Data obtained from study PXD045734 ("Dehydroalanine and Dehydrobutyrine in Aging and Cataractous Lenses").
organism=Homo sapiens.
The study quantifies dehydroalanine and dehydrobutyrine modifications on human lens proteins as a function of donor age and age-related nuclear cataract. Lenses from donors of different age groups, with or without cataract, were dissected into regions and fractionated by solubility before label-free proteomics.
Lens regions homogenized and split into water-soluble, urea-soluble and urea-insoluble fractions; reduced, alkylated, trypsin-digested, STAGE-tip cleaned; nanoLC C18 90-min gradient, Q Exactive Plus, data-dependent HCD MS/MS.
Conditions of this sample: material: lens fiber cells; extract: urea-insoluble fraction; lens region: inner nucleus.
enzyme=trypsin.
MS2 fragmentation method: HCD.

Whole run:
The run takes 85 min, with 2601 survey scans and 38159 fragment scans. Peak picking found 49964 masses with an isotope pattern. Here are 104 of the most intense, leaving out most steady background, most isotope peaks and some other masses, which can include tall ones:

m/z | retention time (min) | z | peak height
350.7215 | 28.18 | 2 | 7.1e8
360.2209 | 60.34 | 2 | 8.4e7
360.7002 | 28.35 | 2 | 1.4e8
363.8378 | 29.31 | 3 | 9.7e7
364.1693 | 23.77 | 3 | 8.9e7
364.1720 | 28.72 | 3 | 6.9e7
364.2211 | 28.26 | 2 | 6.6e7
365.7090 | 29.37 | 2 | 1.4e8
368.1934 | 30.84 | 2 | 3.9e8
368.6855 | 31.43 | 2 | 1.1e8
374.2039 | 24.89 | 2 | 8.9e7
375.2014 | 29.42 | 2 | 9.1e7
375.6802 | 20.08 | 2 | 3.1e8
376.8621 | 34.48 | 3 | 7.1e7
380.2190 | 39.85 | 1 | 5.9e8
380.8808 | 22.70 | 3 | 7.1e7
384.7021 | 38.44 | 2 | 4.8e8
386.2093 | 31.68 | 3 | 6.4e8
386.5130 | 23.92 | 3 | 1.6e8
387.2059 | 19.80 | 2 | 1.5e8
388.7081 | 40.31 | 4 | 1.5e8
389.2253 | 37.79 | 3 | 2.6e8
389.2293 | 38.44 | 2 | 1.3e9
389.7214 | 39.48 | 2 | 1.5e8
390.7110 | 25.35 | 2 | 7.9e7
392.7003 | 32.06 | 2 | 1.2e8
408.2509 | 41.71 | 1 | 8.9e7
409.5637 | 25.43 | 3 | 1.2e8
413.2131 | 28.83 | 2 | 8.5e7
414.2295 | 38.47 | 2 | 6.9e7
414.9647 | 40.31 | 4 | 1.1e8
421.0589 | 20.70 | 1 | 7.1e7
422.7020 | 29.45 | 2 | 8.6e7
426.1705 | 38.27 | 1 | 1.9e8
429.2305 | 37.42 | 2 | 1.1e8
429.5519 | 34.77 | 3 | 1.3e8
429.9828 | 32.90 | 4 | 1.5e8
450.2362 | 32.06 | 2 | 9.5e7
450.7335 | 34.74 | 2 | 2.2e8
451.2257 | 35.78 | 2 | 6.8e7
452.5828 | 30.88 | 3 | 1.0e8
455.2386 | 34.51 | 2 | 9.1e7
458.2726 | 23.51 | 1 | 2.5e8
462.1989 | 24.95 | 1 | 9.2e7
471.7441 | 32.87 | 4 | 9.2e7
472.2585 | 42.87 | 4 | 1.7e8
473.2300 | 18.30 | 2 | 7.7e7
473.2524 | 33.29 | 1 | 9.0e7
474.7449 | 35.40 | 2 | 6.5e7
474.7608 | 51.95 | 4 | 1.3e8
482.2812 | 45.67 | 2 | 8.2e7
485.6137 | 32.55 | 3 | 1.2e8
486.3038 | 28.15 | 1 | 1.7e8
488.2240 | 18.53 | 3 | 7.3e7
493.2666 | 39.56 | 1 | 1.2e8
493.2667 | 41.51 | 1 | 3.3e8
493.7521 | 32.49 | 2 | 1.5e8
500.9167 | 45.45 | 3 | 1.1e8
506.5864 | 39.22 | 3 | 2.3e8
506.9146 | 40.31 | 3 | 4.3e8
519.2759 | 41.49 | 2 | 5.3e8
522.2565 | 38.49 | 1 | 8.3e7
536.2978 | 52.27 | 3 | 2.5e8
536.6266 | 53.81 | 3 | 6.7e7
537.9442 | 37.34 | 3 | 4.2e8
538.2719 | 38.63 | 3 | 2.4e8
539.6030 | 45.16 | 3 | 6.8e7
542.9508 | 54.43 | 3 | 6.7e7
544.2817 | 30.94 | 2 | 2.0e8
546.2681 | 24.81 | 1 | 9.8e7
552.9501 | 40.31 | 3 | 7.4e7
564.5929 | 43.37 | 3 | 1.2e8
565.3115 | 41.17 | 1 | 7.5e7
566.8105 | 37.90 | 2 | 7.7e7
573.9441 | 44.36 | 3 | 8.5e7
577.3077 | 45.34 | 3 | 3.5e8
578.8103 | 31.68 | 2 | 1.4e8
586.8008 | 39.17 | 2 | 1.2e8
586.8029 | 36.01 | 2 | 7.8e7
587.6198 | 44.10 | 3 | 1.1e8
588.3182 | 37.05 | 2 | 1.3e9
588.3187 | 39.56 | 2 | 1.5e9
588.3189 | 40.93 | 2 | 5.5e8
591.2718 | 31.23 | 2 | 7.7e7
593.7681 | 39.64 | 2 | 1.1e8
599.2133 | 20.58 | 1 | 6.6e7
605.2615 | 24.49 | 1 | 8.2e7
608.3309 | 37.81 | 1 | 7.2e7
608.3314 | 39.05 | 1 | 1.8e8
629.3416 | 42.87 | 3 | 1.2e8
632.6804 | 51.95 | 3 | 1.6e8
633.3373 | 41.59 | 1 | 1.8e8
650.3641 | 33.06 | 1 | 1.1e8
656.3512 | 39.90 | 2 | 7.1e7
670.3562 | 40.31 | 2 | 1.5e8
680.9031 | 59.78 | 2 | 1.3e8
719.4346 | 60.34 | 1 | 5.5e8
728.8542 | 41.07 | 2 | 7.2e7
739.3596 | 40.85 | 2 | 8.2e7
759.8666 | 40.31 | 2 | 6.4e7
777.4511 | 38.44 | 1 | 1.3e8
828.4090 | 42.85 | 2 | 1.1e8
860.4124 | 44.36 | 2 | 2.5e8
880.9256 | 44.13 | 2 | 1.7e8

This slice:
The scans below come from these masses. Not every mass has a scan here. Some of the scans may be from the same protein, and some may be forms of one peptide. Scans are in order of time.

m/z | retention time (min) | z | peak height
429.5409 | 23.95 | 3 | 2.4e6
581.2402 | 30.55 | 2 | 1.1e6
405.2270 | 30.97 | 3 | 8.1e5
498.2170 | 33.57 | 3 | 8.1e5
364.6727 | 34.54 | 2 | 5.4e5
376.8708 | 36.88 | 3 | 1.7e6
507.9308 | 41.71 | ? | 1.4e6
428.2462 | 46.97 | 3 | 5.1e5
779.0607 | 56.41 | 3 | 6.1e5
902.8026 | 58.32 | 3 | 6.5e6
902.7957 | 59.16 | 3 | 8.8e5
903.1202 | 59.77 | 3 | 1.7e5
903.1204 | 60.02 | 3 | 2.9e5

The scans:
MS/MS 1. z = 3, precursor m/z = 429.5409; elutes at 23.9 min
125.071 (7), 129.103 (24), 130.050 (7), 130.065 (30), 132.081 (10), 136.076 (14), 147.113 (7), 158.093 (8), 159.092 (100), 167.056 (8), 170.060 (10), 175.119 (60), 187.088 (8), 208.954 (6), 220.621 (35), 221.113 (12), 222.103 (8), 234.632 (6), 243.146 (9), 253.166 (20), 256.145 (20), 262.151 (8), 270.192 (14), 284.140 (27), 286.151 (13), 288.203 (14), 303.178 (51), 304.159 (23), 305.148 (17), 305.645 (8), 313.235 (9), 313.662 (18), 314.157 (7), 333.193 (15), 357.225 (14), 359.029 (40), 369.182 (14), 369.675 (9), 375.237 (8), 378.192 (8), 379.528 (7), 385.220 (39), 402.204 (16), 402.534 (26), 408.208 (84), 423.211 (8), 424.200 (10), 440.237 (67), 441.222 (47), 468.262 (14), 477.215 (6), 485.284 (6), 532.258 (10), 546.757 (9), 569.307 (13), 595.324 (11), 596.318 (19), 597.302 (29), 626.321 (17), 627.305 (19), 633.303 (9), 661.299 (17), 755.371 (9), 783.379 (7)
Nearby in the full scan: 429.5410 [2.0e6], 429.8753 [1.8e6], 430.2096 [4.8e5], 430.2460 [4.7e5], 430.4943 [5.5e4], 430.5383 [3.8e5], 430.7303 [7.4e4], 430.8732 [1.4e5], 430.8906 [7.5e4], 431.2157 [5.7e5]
Matches:
1. IRDM(ox)Q(deam)WHQR - near certain
Peak assignments: 175.119 is y1, 303.178 is y2, 440.237 is y3, 220.621 is y3++, 626.321 is y4, 313.662 is y4++, 755.371 is y5, 270.192 is b2, 385.220 is b3, 532.258 is b4, 661.299 is b5, 424.200 is b6++, 158.093 is y1-NH3, 286.151 is y2-NH3, 423.211 is y3-NH3, 305.148 is y4-NH3++, 369.675 is y5-NH3++, 253.166 is b2-NH3, 597.302 is b5-CH4SO, 783.379 is b6-CH4SO, 357.225 is a3, 633.303 is a5, 408.208 is precursor-CH4SO+++, 159.092 is imm W

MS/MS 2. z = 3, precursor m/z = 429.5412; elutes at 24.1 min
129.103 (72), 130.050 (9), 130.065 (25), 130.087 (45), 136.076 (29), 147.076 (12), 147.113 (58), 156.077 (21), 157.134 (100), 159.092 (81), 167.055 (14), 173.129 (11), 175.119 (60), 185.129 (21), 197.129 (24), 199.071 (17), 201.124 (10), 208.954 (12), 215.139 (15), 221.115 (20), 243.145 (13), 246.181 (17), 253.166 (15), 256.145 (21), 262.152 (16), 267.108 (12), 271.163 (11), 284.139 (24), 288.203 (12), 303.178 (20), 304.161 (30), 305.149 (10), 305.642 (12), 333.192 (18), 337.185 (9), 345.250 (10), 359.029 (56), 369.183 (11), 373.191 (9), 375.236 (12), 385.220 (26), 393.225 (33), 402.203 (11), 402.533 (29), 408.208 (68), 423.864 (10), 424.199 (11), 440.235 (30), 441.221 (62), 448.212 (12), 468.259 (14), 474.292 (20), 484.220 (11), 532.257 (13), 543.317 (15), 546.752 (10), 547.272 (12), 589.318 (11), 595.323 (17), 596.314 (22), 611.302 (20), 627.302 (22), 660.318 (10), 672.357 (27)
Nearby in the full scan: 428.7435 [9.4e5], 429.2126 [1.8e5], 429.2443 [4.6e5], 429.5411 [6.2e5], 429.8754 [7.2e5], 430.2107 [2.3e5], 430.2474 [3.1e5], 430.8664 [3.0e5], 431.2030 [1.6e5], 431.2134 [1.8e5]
Matches: unknown

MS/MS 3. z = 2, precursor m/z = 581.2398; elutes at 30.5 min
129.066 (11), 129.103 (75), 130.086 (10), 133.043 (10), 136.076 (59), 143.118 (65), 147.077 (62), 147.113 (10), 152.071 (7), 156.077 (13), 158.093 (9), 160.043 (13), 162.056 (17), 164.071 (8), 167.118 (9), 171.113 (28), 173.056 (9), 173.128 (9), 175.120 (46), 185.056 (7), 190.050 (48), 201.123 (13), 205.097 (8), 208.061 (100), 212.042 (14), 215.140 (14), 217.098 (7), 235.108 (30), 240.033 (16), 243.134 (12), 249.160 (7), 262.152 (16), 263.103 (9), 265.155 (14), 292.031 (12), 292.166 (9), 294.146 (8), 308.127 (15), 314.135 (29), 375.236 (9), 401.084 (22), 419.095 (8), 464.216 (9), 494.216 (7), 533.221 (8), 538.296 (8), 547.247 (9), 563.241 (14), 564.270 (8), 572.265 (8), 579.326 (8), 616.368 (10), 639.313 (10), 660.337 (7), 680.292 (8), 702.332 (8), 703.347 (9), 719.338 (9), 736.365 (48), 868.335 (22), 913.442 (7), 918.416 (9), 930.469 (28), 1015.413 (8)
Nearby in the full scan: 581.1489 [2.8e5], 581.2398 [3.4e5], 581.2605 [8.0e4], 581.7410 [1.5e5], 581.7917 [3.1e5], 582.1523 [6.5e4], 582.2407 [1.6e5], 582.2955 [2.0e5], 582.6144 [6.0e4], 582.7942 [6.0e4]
Matches:
1. GDYKDSSDFGA - toss-up
Peak assignments: 147.077 is y2, 294.146 is y3, 173.056 is b2, 464.216 is b4, 868.335 is b8, 1015.413 is b9, 129.066 is y2-H2O, 308.127 is a3, 136.076 is imm Y

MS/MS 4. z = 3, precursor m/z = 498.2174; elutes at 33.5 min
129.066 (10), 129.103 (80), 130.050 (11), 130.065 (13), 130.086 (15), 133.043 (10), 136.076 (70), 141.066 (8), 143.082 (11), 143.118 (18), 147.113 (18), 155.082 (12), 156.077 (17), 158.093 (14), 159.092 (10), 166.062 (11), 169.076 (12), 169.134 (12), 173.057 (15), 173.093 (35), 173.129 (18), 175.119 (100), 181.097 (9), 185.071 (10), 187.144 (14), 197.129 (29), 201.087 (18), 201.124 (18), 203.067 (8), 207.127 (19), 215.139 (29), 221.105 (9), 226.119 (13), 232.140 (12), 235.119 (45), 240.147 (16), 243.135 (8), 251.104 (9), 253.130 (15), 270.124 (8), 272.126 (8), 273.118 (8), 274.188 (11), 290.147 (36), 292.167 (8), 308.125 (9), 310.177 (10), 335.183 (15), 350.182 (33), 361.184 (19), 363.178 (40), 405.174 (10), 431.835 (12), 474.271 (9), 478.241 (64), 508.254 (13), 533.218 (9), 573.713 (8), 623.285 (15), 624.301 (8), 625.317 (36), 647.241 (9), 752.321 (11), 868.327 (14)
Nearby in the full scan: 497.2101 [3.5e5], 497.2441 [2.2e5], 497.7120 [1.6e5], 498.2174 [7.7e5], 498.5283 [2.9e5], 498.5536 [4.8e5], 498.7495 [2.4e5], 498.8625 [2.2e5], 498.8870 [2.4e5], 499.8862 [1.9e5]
Matches:
1. GDYKDSSDFGAPHP - likely
Peak assignments: 253.130 is y2, 350.182 is y3, 478.241 is y5, 625.317 is y6, 173.057 is b2, 868.327 is b8, 235.119 is y2-H2O, 308.125 is a3, 226.119 is internal GAP, 363.178 is internal GAPH, 136.076 is imm Y

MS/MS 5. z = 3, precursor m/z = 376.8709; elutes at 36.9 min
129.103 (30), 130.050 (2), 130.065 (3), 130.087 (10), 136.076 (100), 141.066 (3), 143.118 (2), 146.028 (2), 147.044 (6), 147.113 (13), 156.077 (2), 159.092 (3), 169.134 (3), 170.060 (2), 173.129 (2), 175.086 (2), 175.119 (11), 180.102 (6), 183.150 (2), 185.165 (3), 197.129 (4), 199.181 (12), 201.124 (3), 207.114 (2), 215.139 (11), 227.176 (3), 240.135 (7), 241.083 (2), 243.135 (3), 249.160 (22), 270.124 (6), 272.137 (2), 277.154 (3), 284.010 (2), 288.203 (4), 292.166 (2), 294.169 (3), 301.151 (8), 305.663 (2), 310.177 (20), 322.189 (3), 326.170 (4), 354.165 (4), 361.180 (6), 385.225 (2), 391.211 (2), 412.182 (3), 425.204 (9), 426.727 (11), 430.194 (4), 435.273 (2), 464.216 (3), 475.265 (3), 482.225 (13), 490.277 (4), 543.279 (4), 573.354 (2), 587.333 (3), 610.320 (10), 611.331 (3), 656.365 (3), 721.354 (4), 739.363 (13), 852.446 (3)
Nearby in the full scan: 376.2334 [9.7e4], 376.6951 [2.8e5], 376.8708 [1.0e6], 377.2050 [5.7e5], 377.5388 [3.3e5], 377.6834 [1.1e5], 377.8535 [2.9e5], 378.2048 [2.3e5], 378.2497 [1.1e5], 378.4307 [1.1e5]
Matches:
1. YLLEKGDYK - near certain
Peak assignments: 147.113 is y1, 310.177 is y2, 425.204 is y3, 482.225 is y4, 610.320 is y5, 305.663 is y5++, 739.363 is y6, 852.446 is y7, 426.727 is y7++, 277.154 is b2, 129.103 is y1-H2O, 130.087 is y1-NH3, 292.166 is y2-H2O, 464.216 is y4-H2O, 721.354 is y6-H2O, 361.180 is y6-H2O++, 249.160 is a2, 199.181 is internal LL-CO, 215.139 is internal LE-CO, 227.176 is internal LL, 243.135 is internal LE, 301.151 is internal KGD, 430.194 is internal EKGD, 136.076 is imm Y

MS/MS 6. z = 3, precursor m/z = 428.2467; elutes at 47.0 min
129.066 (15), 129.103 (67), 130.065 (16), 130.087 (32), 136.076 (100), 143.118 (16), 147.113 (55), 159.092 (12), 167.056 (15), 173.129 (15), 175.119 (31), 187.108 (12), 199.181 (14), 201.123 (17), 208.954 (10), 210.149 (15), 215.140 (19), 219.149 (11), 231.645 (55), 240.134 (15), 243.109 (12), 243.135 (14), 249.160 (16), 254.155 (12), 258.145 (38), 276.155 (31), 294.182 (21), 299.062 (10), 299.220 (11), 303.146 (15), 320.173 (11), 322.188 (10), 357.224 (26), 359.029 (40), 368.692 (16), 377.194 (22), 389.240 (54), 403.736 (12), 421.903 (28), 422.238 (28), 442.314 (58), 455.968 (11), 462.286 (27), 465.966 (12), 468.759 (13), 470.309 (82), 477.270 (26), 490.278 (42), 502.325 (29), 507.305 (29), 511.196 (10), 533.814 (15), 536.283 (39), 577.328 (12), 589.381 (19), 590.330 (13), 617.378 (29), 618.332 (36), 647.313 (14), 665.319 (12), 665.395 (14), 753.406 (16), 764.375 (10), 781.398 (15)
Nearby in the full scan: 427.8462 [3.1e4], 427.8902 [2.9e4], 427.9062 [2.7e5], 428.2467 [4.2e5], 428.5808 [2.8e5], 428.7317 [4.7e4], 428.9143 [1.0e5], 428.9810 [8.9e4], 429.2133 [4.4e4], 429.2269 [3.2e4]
Matches:
1. YRGLQYLLEK - near certain
Peak assignments: 147.113 is y1, 276.155 is y2, 389.240 is y3, 502.325 is y4, 665.395 is y5, 320.173 is b2, 377.194 is b3, 490.278 is b4, 618.332 is b5, 781.398 is b6, 129.103 is y1-H2O, 130.087 is y1-NH3, 258.145 is y2-H2O, 303.146 is b2-NH3, 764.375 is b6-NH3, 462.286 is a4, 753.406 is a6, 422.238 is precursor-H2O+++, 136.076 is imm Y

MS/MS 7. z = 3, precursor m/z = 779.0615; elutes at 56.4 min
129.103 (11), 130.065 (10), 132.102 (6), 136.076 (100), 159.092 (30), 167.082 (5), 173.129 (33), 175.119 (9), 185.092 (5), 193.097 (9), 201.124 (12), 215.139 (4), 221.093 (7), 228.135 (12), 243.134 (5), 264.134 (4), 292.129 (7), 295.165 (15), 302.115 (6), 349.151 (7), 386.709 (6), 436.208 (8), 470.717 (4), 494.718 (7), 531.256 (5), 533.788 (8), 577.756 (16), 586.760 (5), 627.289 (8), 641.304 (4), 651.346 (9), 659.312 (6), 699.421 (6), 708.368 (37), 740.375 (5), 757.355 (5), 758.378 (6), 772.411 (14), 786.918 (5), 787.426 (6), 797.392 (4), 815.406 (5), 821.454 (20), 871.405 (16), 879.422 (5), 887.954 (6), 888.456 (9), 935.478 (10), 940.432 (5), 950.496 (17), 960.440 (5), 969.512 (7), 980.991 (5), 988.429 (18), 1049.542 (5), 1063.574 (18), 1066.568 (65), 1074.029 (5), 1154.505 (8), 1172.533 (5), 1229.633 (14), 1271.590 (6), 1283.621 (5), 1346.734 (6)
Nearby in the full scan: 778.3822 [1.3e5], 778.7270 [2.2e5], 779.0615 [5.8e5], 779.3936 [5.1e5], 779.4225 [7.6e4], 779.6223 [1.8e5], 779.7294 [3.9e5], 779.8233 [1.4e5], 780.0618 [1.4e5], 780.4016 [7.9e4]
Matches:
1. VQSGTWVGYQYPGYRGLQYL - very likely
Peak assignments: 132.102 is y1, 295.165 is y2, 969.512 is y8, 1066.568 is y9, 533.788 is y9++, 1229.633 is y10, 228.135 is b2, 659.312 is b6, 758.378 is b7, 815.406 is b8, 1049.542 is y9-NH3, 641.304 is b6-H2O, 740.375 is b7-H2O, 797.392 is b8-H2O, 193.097 is internal GY-CO, 221.093 is internal GY, 264.134 is internal YQ-CO, 292.129 is internal YQ, 349.151 is internal GYQ, 136.076 is imm Y, 159.092 is imm W

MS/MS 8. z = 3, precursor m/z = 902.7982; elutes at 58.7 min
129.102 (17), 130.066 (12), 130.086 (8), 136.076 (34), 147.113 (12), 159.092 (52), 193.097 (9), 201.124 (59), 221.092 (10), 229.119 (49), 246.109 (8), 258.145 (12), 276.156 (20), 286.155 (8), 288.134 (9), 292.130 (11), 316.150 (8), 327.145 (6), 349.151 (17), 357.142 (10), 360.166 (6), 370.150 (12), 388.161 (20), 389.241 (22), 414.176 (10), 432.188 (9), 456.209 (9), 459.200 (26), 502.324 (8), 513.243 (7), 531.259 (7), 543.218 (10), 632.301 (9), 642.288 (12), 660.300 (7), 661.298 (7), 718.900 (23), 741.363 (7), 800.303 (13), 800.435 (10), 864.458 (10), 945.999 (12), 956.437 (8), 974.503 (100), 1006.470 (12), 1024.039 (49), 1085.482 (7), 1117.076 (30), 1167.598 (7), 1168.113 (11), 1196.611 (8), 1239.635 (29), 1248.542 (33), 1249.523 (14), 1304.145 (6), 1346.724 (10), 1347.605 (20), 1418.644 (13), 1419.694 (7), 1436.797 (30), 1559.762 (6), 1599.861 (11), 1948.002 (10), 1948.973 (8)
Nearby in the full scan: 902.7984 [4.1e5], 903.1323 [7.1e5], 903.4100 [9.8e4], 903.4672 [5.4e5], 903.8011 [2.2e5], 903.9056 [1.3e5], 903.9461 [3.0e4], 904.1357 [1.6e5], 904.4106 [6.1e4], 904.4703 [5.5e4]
Relative to scan 6, the neutral mass is about 1423.65 Da heavier. Recurring here: scan 6's y1, y2, y3 and y4.
Matches:
1. VQ(deam)SGTWVGYQYPGYRGLQYLLEK - near certain
Peak assignments: 147.113 is y1, 276.156 is y2, 389.241 is y3, 502.324 is y4, 1436.797 is y12, 718.900 is y12++, 1599.861 is y13, 800.435 is y13++, 864.458 is y14++, 945.999 is y15++, 1948.002 is y16, 974.503 is y16++, 1024.039 is y17++, 1117.076 is y18++, 1167.598 is y19++, 1239.635 is y21++, 1304.145 is y22++, 229.119 is b2, 316.150 is b3, 660.300 is b6, 129.102 is y1-H2O, 130.086 is y1-NH3, 258.145 is y2-H2O, 130.066 is y2-NH3++, 456.209 is b5-H2O, 642.288 is b6-H2O, 741.363 is b7-H2O, 201.124 is a2, 632.301 is a6, 193.097 is internal GY-CO, 221.092 is internal GY, 246.109 is internal SGT, 286.155 is internal WV, 288.134 is internal TW, 292.130 is internal YQ, 349.151 is internal GYQ, 432.188 is internal SGTW, 136.076 is imm Y, 159.092 is imm W

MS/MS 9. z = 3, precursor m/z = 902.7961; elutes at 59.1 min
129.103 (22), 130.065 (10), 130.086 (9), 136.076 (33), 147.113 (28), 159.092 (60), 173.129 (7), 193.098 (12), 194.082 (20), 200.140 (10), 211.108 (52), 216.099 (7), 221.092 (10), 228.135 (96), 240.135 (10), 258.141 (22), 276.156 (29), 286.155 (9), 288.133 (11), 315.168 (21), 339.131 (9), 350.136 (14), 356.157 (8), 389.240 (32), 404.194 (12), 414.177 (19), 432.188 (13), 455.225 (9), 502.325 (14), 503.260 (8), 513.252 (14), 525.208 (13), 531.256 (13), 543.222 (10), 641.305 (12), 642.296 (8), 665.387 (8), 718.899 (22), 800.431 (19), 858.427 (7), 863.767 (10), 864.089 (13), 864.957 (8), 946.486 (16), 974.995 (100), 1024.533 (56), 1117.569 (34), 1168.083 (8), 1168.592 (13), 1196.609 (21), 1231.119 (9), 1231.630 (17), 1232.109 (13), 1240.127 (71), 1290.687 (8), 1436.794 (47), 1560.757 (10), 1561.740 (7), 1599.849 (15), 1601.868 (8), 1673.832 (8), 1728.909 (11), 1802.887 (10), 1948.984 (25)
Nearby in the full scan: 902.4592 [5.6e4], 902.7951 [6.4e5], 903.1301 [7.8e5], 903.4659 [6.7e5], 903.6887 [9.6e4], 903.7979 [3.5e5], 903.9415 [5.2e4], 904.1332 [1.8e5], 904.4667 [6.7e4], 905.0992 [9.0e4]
The same precursor as scan 8 and at about the same time. A modification may sit on another residue here, which would move the fragments between the two sites. The peaks in common include scan 8's y1, y2, y3, y4, y12, y12++, y13 and y13++.
Matches:
1. VQSGTWVGYQ(deam)YPGYRGLQYLLEK - near certain
Peak assignments: 147.113 is y1, 276.156 is y2, 389.240 is y3, 502.325 is y4, 665.387 is y5, 1436.794 is y12, 718.899 is y12++, 1599.849 is y13, 800.431 is y13++, 1728.909 is y14, 864.957 is y14++, 946.486 is y15++, 1948.984 is y16, 974.995 is y16++, 1024.533 is y17++, 1117.569 is y18++, 1168.083 is y19++, 1196.609 is y20++, 1240.127 is y21++, 228.135 is b2, 315.168 is b3, 129.103 is y1-H2O, 130.086 is y1-NH3, 1231.119 is y21-H2O++, 211.108 is b2-NH3, 455.225 is b5-H2O, 641.305 is b6-H2O, 642.296 is b6-NH3, 200.140 is a2, 193.098 is internal GY-CO, 216.099 is internal QS, 221.092 is internal GY, 286.155 is internal WV, 288.133 is internal TW, 350.136 is internal GYQ(deam), 432.188 is internal SGTW, 136.076 is imm Y, 159.092 is imm W, 1168.592 is y19++ isotope, 1231.630 is y21-H2O++ isotope

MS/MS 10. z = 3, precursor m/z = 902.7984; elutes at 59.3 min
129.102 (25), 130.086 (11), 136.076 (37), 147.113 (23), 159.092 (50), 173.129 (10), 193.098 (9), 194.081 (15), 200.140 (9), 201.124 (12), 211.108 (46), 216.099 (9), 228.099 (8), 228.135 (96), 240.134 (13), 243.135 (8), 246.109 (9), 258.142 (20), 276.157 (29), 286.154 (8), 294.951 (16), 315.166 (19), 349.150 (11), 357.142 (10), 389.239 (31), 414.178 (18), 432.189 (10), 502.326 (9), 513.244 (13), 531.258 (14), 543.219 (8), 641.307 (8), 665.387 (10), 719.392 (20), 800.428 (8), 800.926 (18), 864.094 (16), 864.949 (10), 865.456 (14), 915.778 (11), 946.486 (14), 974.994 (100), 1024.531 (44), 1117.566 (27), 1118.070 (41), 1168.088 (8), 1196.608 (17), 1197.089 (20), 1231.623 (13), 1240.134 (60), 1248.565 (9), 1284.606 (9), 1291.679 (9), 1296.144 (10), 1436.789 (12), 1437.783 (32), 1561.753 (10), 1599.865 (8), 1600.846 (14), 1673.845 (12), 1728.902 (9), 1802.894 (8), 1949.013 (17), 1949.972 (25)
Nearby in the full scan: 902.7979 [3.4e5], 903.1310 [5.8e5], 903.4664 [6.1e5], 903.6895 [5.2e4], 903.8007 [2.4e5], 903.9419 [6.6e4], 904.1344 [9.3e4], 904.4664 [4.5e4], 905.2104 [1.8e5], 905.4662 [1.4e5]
Same precursor as scan 8. A modification may sit on another residue here, which would move the fragments between the two sites. Shared peaks include that scan's y1, y2, y3 and y4.
Matches:
1. VQSGTWVGYQYPGYRGLQ(deam)YLLEK - very likely
Peak assignments: 147.113 is y1, 276.157 is y2, 389.239 is y3, 502.326 is y4, 665.387 is y5, 1437.783 is y12, 719.392 is y12++, 1600.846 is y13, 800.926 is y13++, 1728.902 is y14, 864.949 is y14++, 946.486 is y15++, 1949.013 is y16, 974.994 is y16++, 1024.531 is y17++, 1117.566 is y18++, 1168.088 is y19++, 1196.608 is y20++, 1240.134 is y21++, 228.135 is b2, 315.166 is b3, 129.102 is y1-H2O, 130.086 is y1-NH3, 258.142 is y2-H2O, 1231.623 is y21-NH3++, 211.108 is b2-NH3, 641.307 is b6-H2O, 200.140 is a2, 216.099 is internal QS, 228.099 is internal SGT-H2O, 243.135 is internal LQ(deam), 246.109 is internal SGT, 286.154 is internal WV, 349.150 is internal GYQ, 432.189 is internal SGTW, 136.076 is imm Y, 159.092 is imm W, 865.456 is y14++ isotope, 1118.070 is y18++ isotope

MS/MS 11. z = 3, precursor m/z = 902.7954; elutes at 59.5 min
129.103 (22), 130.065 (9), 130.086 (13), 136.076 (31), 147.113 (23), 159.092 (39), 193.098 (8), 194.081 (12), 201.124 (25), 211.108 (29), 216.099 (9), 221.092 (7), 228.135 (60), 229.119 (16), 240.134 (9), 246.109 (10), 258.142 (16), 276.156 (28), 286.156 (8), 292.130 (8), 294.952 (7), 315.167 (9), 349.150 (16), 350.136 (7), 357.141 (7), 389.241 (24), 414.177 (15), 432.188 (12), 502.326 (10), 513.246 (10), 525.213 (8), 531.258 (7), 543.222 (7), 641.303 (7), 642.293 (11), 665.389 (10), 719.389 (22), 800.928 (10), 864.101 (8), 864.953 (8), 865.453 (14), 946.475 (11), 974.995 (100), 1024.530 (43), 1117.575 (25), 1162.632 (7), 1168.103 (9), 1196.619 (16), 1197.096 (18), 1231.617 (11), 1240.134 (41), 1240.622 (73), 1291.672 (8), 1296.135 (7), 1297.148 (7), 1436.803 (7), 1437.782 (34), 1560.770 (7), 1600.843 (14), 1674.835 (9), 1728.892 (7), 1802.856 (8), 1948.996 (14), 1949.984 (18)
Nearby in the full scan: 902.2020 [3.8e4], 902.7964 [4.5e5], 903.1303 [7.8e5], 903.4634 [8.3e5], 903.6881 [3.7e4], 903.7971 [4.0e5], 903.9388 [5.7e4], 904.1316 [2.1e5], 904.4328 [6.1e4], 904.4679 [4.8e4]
The same precursor as scan 9 and at about the same time. A modification may sit on another residue here, which would move the fragments between the two sites. Shared peaks include that scan's y15++, y16, y16++, y17++, y18++, y19++, y20++ and y21++.
Matches:
1. VQSGTWVGYQYPGYRGLQ(deam)YLLEK - very likely
Peak assignments: 147.113 is y1, 276.156 is y2, 389.241 is y3, 502.326 is y4, 665.389 is y5, 1437.782 is y12, 719.389 is y12++, 1600.843 is y13, 800.928 is y13++, 1728.892 is y14, 864.953 is y14++, 946.475 is y15++, 1948.996 is y16, 974.995 is y16++, 1024.530 is y17++, 1117.575 is y18++, 1168.103 is y19++, 1196.619 is y20++, 1240.134 is y21++, 228.135 is b2, 315.167 is b3, 129.103 is y1-H2O, 130.086 is y1-NH3, 258.142 is y2-H2O, 1231.617 is y21-NH3++, 211.108 is b2-NH3, 641.303 is b6-H2O, 642.293 is b6-NH3, 193.098 is internal GY-CO, 216.099 is internal QS, 221.092 is internal GY, 246.109 is internal SGT, 286.156 is internal WV, 292.130 is internal YQ, 349.150 is internal GYQ, 432.188 is internal SGTW, 136.076 is imm Y, 159.092 is imm W, 865.453 is y14++ isotope, 1949.984 is y16 isotope

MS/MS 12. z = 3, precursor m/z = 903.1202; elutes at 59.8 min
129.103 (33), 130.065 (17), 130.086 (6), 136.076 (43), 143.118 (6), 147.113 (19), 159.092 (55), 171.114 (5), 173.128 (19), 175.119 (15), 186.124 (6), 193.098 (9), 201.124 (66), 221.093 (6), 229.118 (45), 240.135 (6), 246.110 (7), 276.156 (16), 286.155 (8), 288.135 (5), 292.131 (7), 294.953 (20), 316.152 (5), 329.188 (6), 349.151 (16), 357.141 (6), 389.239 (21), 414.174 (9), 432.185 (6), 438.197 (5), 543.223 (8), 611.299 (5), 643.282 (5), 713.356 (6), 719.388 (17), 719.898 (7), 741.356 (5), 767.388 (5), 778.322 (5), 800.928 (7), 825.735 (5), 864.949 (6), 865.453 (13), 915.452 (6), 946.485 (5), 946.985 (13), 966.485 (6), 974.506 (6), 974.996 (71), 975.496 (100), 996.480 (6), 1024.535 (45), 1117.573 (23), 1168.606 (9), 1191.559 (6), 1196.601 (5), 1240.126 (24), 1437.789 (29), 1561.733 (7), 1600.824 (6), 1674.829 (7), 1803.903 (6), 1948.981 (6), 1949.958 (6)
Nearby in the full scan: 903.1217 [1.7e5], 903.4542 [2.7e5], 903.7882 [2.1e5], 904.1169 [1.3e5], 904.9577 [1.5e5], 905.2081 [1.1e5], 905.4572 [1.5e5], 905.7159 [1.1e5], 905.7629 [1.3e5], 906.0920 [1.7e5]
Relative to scan 10, the neutral mass is about 0.97 Da heavier. Recurring here: that scan's y14++, y15++, y16, y16++, y17++, y18++, y20++ and y21++.
Matches:
1. VQ(deam)SGTWVGYQYPGYRGLQ(deam)YLLEK - near certain
Peak assignments: 147.113 is y1, 276.156 is y2, 389.239 is y3, 1437.789 is y12, 719.388 is y12++, 1600.824 is y13, 800.928 is y13++, 864.949 is y14++, 946.485 is y15++, 1948.981 is y16, 974.996 is y16++, 1024.535 is y17++, 1117.573 is y18++, 1196.601 is y20++, 1240.126 is y21++, 229.118 is b2, 316.152 is b3, 129.103 is y1-H2O, 130.086 is y1-NH3, 966.485 is y16-NH3++, 643.282 is b6-NH3, 741.356 is b7-H2O, 201.124 is a2, 143.118 is internal GL-CO, 171.114 is internal GL, 193.098 is internal GY-CO, 221.093 is internal GY, 246.110 is internal SGT, 286.155 is internal WV, 288.135 is internal TW, 292.131 is internal YQ, 349.151 is internal GYQ, 432.185 is internal SGTW, 136.076 is imm Y, 159.092 is imm W, 975.496 is y16++ isotope

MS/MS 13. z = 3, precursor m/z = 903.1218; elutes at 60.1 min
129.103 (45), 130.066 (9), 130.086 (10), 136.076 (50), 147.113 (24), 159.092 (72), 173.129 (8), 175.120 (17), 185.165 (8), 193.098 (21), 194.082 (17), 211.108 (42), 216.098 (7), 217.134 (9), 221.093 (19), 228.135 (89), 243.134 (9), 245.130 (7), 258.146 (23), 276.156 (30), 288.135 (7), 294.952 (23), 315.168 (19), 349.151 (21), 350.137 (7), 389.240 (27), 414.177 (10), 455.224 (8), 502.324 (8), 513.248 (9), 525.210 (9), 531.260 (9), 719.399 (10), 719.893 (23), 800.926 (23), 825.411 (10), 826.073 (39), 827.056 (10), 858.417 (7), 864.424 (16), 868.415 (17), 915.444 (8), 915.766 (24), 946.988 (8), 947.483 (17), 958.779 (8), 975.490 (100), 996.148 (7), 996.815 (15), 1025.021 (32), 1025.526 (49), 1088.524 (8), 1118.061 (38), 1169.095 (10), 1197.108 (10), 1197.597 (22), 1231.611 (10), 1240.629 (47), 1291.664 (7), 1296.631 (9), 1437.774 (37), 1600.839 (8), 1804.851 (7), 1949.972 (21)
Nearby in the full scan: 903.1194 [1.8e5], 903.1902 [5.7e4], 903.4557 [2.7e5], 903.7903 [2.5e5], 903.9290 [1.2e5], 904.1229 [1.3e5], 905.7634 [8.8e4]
Same precursor as scan 12 and at about the same time. A modification may sit on another residue here, which would move the fragments between the two sites. The peaks in common include that scan's y1, y2, y3, y12, y12++, y13 and y13++.
Matches:
1. VQSGTWVGYQ(deam)YPGYRGLQ(deam)YLLEK - very likely
Peak assignments: 147.113 is y1, 276.156 is y2, 389.240 is y3, 502.324 is y4, 1437.774 is y12, 719.399 is y12++, 1600.839 is y13, 800.926 is y13++, 946.988 is y15++, 1949.972 is y16, 975.490 is y16++, 1025.021 is y17++, 1118.061 is y18++, 1197.108 is y20++, 1240.629 is y21++, 228.135 is b2, 315.168 is b3, 129.103 is y1-H2O, 130.086 is y1-NH3, 258.146 is y2-H2O, 130.066 is y2-NH3++, 1231.611 is y21-H2O++, 211.108 is b2-NH3, 455.224 is b5-H2O, 193.098 is internal GY-CO, 216.098 is internal QS, 221.093 is internal GY, 243.134 is internal LQ(deam), 288.135 is internal TW, 350.137 is internal GYQ(deam), 136.076 is imm Y, 159.092 is imm W, 947.483 is y15++ isotope, 1025.526 is y17++ isotope

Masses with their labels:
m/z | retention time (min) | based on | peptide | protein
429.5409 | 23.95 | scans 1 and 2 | IRDM(ox)Q(deam)WHQR | CRYBB2
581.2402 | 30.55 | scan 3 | GDYKDSSDFGA (uncertain) | CRYBB2, if the peptide is right
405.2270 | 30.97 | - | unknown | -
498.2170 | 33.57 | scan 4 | GDYKDSSDFGAPHP (uncertain) | CRYBB2, if the peptide is right
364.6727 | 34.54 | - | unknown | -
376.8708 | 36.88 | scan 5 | YLLEKGDYK | CRYBB2
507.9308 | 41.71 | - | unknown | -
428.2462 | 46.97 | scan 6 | YRGLQYLLEK | CRYBB2
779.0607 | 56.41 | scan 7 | VQSGTWVGYQYPGYRGLQYL | CRYBB2
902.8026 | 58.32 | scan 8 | VQ(deam)SGTWVGYQYPGYRGLQYLLEK | CRYBB2
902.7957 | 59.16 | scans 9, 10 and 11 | VQSGTWVGYQ(deam)YPGYRGLQYLLEK | CRYBB2
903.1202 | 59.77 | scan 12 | VQ(deam)SGTWVGYQYPGYRGLQ(deam)YLLEK | CRYBB2
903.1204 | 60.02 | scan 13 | VQSGTWVGYQ(deam)YPGYRGLQ(deam)YLLEK | CRYBB2

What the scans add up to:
- Scans 1, 5, 6, 7, 8, 9, 10, 11, 12 and 13: 5 peptides of Beta-crystallin B2 (CRYBB2, P43320). These scans cover residues 146-172 and 190-198 of its 205 residues. Scans 3 and 4 may belong here too.